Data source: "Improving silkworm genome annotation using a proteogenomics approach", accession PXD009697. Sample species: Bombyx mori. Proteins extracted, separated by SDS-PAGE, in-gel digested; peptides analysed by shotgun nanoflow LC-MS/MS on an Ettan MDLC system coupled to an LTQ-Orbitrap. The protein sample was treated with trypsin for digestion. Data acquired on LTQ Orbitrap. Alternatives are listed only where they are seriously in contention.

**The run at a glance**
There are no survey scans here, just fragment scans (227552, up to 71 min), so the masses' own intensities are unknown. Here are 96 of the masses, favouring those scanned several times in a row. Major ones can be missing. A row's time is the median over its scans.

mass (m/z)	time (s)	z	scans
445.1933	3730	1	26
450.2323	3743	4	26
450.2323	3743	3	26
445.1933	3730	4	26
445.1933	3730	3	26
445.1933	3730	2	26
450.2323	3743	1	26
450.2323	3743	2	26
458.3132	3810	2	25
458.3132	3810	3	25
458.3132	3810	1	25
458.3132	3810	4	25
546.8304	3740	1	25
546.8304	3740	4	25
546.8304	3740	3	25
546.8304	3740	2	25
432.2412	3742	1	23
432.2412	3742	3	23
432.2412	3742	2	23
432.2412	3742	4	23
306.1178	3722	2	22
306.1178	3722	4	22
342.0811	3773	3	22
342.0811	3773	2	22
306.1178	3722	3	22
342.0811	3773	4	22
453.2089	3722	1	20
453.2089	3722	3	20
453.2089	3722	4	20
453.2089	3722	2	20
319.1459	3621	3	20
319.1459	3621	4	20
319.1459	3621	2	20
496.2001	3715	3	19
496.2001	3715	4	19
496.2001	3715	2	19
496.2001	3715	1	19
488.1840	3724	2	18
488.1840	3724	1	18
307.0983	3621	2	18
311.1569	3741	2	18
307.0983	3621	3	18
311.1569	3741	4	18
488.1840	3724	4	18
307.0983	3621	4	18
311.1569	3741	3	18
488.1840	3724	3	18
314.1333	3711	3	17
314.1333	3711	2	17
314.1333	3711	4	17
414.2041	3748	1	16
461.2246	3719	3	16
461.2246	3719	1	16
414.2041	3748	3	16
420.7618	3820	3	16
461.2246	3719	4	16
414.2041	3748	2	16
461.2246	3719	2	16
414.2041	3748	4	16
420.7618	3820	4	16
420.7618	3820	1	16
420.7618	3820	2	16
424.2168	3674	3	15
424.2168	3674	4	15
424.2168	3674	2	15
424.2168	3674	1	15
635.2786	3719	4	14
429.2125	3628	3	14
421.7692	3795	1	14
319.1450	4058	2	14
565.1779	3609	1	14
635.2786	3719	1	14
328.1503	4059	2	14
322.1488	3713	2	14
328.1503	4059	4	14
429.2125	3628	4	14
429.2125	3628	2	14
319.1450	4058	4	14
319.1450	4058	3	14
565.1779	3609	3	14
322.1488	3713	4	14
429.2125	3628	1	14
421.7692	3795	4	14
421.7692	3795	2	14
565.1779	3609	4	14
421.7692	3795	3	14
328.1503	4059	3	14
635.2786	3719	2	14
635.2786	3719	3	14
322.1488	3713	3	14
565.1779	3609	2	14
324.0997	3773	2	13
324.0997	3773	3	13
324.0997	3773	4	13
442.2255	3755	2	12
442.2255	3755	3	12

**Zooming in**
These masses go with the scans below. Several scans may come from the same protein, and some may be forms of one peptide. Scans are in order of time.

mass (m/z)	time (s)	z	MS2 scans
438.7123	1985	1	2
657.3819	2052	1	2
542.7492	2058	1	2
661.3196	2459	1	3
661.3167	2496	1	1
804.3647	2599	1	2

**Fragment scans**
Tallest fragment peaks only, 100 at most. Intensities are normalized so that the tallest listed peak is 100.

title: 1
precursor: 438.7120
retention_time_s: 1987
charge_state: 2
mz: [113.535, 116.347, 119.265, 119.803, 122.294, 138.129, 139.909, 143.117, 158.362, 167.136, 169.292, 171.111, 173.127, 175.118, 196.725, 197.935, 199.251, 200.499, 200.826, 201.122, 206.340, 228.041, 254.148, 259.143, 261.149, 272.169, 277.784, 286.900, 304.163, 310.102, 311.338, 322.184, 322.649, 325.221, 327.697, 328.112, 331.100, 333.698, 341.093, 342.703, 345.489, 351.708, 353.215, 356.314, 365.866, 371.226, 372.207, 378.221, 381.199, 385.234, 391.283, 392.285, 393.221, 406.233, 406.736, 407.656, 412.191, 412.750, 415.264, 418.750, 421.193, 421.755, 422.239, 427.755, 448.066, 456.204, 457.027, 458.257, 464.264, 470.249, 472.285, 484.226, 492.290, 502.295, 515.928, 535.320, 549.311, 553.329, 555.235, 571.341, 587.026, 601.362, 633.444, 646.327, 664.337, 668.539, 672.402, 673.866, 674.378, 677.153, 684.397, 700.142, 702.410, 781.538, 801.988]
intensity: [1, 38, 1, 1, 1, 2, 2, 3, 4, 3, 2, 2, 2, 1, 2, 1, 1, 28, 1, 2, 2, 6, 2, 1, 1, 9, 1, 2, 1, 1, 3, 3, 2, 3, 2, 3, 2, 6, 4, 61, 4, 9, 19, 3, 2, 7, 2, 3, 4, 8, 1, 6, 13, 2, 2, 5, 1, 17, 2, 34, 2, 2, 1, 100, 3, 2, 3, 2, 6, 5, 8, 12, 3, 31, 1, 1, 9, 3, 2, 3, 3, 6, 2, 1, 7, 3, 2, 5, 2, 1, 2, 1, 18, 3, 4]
Interpreted peaks: 175.12: y1, 310.10: b3-18, 322.18: y2, 328.11: b3, 381.20: y7(2+), 393.22: y3, 492.29: y4, 549.31: y5, 555.24: b6, 646.33: y6-18, 664.34: y6
Potential peptides:
* N[Deamidated]PDGVAFR - 0.90

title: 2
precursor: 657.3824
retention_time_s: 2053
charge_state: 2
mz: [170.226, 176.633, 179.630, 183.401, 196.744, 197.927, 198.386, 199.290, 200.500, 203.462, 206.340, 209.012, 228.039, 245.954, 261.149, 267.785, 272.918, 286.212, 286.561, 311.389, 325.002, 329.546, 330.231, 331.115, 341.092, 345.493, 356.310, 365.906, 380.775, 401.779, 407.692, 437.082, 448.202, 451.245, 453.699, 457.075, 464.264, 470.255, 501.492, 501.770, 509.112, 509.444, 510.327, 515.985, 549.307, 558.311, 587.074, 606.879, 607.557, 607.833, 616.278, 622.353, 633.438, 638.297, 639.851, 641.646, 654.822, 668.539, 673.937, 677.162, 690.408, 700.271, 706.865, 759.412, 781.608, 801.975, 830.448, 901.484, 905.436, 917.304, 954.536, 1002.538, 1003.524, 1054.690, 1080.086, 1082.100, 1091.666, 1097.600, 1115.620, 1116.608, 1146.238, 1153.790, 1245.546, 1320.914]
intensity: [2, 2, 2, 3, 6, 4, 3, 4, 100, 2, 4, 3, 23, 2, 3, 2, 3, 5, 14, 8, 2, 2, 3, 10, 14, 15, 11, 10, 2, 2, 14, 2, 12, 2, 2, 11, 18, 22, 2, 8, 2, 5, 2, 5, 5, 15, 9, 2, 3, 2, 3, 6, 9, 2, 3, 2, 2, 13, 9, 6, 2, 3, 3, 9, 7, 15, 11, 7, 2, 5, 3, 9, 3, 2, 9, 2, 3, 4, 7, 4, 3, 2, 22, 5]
Interpreted peaks: 451.25: y9(2+), 501.77: y10(2+), 549.31: y11-18(2+), 558.31: y11(2+), 622.35: y6, 759.41: y7, 830.45: y8, 901.48: y9, 954.54: b9, 1002.54: y10, 1097.60: y11-18, 1115.62: y11
Potential peptides:
* VVLTAAHYVAAAK - 0.90

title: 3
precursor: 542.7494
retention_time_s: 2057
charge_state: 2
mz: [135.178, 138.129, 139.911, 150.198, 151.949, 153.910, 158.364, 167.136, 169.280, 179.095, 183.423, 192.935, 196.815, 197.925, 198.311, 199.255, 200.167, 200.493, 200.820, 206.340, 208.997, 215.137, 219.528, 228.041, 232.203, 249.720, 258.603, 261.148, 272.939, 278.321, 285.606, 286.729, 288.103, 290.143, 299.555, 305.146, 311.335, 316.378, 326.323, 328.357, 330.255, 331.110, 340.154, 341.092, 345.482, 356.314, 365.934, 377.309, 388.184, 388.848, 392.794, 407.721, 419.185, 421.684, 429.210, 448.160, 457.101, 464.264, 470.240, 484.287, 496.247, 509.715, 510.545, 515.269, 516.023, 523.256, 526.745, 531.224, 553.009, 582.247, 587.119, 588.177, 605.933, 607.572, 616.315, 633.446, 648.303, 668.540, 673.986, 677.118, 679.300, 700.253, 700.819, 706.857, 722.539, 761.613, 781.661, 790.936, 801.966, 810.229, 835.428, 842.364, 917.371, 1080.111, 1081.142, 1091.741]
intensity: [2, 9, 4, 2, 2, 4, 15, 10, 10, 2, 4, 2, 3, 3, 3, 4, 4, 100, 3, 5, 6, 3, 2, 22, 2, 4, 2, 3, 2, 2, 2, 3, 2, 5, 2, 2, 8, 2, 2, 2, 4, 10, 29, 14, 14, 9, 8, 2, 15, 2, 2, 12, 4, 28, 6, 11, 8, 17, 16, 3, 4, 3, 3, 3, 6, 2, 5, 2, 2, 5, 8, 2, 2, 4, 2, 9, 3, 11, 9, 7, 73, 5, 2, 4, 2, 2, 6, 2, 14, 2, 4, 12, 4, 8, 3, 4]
Interpreted peaks: 215.14: a2, 290.14: y2, 340.15: y5(2+), 388.18: b3-18, 419.19: y3, 421.68: y6(2+), 582.25: y4, 648.30: b5-18, 679.30: y5, 842.36: y6
Potential peptides:
* EIYPYQ[Deamidated]DR - 0.99

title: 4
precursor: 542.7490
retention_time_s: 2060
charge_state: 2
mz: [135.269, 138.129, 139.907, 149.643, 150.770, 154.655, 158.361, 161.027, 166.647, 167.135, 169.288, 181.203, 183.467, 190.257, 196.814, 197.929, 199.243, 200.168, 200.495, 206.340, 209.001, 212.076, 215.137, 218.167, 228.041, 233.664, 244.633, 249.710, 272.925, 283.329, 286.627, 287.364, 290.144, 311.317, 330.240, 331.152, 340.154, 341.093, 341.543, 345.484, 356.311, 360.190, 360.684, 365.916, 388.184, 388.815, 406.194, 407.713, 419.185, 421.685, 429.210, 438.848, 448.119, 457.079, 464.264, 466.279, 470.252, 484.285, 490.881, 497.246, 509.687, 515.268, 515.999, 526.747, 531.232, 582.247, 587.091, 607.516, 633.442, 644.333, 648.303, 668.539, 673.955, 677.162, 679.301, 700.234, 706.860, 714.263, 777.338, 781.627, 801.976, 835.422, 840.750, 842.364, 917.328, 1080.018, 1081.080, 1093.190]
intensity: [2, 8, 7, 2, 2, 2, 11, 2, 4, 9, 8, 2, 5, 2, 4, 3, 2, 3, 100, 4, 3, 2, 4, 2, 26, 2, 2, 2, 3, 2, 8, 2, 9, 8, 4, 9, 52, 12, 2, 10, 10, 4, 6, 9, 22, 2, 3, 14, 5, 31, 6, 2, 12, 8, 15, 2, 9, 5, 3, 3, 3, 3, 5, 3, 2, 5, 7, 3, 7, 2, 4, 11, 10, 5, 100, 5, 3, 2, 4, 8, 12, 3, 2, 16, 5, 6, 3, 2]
The same precursor as scan 3 and at about the same time. Recurring here: scan 3's y2, y3, y4, y5, y5(2+), y6 and y6(2+).
Interpreted peaks: 215.14: a2, 290.14: y2, 340.15: y5(2+), 388.18: b3-18, 406.19: b3, 419.19: y3, 421.69: y6(2+), 582.25: y4, 648.30: b5-18, 679.30: y5, 777.34: b6-18, 842.36: y6
Potential peptides:
* EIYPYQ[Deamidated]DR - 0.99

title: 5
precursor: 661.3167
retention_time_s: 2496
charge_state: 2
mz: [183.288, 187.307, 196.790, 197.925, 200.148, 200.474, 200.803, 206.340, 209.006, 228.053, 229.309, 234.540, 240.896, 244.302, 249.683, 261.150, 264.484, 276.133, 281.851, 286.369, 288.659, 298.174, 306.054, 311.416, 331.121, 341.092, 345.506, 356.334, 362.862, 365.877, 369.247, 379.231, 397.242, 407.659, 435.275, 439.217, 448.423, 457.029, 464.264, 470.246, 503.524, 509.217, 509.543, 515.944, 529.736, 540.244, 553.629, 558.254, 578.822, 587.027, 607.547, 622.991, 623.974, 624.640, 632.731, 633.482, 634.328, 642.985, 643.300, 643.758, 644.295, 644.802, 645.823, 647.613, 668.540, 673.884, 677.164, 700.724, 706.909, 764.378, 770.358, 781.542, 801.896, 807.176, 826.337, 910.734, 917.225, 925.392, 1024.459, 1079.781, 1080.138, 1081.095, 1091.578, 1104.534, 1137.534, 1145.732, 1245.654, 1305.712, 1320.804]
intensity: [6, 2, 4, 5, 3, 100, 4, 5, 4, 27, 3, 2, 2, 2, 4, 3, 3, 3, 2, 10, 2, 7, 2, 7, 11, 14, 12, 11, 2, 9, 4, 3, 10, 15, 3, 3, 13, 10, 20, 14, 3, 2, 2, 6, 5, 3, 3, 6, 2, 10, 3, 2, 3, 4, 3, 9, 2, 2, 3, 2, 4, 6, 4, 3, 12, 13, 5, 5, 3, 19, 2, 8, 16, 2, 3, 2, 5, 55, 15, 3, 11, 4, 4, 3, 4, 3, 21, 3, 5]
Interpreted peaks: 298.17: b3, 369.25: a4, 379.23: b4-18, 397.24: b4, 439.22: y3, 540.24: b5-18, 558.25: b5, 764.38: y6, 925.39: y7, 1024.46: y8, 1137.53: y9
Potential peptides:
* SPLVC[+58.0055]PIDYEK - 0.70

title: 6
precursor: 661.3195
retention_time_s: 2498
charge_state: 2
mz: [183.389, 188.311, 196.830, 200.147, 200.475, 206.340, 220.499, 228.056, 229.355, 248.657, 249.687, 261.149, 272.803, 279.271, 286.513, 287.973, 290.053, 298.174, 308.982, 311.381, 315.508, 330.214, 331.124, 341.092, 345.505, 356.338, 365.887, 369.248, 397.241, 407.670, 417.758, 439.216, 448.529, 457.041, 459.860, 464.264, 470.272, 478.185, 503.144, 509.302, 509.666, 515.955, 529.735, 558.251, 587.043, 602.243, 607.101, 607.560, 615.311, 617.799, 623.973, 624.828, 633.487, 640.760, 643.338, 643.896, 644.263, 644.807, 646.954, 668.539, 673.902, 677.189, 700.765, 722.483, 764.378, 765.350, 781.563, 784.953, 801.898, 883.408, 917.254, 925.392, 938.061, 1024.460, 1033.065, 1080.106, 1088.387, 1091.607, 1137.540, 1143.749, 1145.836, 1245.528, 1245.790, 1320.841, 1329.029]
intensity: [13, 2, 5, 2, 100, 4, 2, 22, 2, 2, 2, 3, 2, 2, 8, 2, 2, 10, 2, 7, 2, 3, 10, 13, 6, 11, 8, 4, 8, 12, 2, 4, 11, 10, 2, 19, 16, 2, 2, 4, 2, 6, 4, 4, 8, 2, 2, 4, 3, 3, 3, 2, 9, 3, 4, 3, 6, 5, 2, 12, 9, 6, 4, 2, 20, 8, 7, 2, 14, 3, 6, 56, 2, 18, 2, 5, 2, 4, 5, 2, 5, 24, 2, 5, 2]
Interpreted peaks: 298.17: b3, 369.25: a4, 397.24: b4, 439.22: y3, 558.25: b5, 617.80: y10(2+), 764.38: y6, 883.41: b8, 925.39: y7, 1024.46: y8, 1137.54: y9
Potential peptides:
* SPLVC[+58.0055]PIDYEK - 0.85

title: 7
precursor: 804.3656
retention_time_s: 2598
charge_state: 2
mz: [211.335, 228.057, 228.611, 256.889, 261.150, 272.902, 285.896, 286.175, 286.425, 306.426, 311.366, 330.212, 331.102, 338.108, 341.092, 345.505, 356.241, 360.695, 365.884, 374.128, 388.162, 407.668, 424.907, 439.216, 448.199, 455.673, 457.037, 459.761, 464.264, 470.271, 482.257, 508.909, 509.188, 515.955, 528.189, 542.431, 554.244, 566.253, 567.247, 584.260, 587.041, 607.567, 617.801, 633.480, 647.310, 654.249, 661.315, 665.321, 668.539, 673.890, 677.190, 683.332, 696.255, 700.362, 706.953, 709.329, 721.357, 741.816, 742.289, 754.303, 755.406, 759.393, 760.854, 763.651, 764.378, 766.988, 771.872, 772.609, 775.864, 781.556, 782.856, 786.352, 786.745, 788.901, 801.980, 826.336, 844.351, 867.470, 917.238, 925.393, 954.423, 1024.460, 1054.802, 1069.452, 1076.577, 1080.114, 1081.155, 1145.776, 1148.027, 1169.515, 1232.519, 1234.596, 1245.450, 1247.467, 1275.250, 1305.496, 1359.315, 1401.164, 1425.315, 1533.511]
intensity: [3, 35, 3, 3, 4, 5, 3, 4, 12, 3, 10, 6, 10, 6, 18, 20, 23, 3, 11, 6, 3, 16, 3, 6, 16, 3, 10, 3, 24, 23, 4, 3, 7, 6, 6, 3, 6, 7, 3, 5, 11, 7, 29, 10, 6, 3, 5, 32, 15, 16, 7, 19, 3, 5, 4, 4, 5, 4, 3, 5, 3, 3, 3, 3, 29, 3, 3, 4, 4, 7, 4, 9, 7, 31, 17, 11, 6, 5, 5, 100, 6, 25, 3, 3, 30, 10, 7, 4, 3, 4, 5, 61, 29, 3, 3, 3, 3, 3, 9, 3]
Compared with scan 6, this peptide measures about 286.09 Da heavier. Shared peaks include that scan's y3, y6, y7, y8 and y10(2+). Moved by the same mass: that scan's b3 to 584.26 (b7 here), b4 to 683.33 (b8 here), b5 to 844.35 (b9 here), b8 to 1169.52 (b12 here).
Interpreted peaks: 374.13: b5, 439.22: y3, 554.24: y4, 566.25: b7-18, 584.26: b7, 617.80: y10(2+), 661.32: y11(2+), 665.32: b8-18, 683.33: b8, 709.33: y13-18(2+), 764.38: y6, 826.34: b9-18, 844.35: b9, 925.39: y7, 1024.46: y8, 1169.52: b12, 1234.60: y10
Potential peptides:
* GDGGSPLVC[+58.0055]PIDYEK - 0.90

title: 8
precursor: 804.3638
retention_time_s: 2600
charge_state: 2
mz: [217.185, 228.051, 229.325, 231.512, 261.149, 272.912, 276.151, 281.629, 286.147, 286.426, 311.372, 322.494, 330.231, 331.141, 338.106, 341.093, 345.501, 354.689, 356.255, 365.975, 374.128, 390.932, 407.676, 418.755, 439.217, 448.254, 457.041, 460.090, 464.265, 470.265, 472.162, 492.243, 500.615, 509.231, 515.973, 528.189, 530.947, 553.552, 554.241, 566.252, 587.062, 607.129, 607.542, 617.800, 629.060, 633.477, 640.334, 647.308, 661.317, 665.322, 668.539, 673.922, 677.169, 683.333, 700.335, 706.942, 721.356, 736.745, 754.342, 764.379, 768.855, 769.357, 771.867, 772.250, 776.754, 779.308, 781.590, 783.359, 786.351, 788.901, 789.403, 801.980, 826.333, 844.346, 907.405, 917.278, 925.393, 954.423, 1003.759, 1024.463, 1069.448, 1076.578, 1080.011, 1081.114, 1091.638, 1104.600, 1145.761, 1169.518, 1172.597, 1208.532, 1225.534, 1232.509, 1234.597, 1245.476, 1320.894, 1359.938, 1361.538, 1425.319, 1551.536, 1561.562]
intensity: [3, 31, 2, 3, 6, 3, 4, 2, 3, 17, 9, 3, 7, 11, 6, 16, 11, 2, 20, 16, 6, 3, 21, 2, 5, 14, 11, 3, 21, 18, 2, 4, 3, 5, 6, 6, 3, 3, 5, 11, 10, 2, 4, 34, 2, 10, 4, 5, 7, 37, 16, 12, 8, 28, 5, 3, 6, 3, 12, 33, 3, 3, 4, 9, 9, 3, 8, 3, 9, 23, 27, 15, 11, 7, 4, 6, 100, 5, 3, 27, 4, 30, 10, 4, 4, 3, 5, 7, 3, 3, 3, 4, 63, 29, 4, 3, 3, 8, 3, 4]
The same precursor as scan 7 and at about the same time. Recurring here: that scan's y3, y4, y6, y7, y8, y10, y10(2+) and y11(2+).
Interpreted peaks: 276.15: y2, 374.13: b5, 439.22: y3, 554.24: y4, 566.25: b7-18, 617.80: y10(2+), 661.32: y11(2+), 665.32: b8-18, 683.33: b8, 764.38: y6, 826.33: b9-18, 844.35: b9, 925.39: y7, 1024.46: y8, 1169.52: b12, 1234.60: y10
Potential peptides:
* GDGGSPLVC[+58.0055]PIDYEK - 0.90

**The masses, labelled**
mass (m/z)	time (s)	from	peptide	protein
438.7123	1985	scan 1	N[Deamidated]PDGVAFR	SPH1
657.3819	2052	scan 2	VVLTAAHYVAAAK	SPH1
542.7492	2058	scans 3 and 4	EIYPYQ[Deamidated]DR	SPH1
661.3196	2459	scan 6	SPLVC[+58.0055]PIDYEK	SPH1
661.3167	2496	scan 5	SPLVC[+58.0055]PIDYEK (uncertain)	SPH1, if the peptide is right
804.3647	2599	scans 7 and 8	GDGGSPLVC[+58.0055]PIDYEK	SPH1

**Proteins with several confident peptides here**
- Scans 1, 2, 3, 4, 6, 7 and 8: 5 peptides of Phenoloxidase-activating factor 2 (SPH1, Q8I9N4). These scans cover residues 145-152, 202-214, 230-237 and 356-370 of its 420 residues. Scan 5 may belong here too.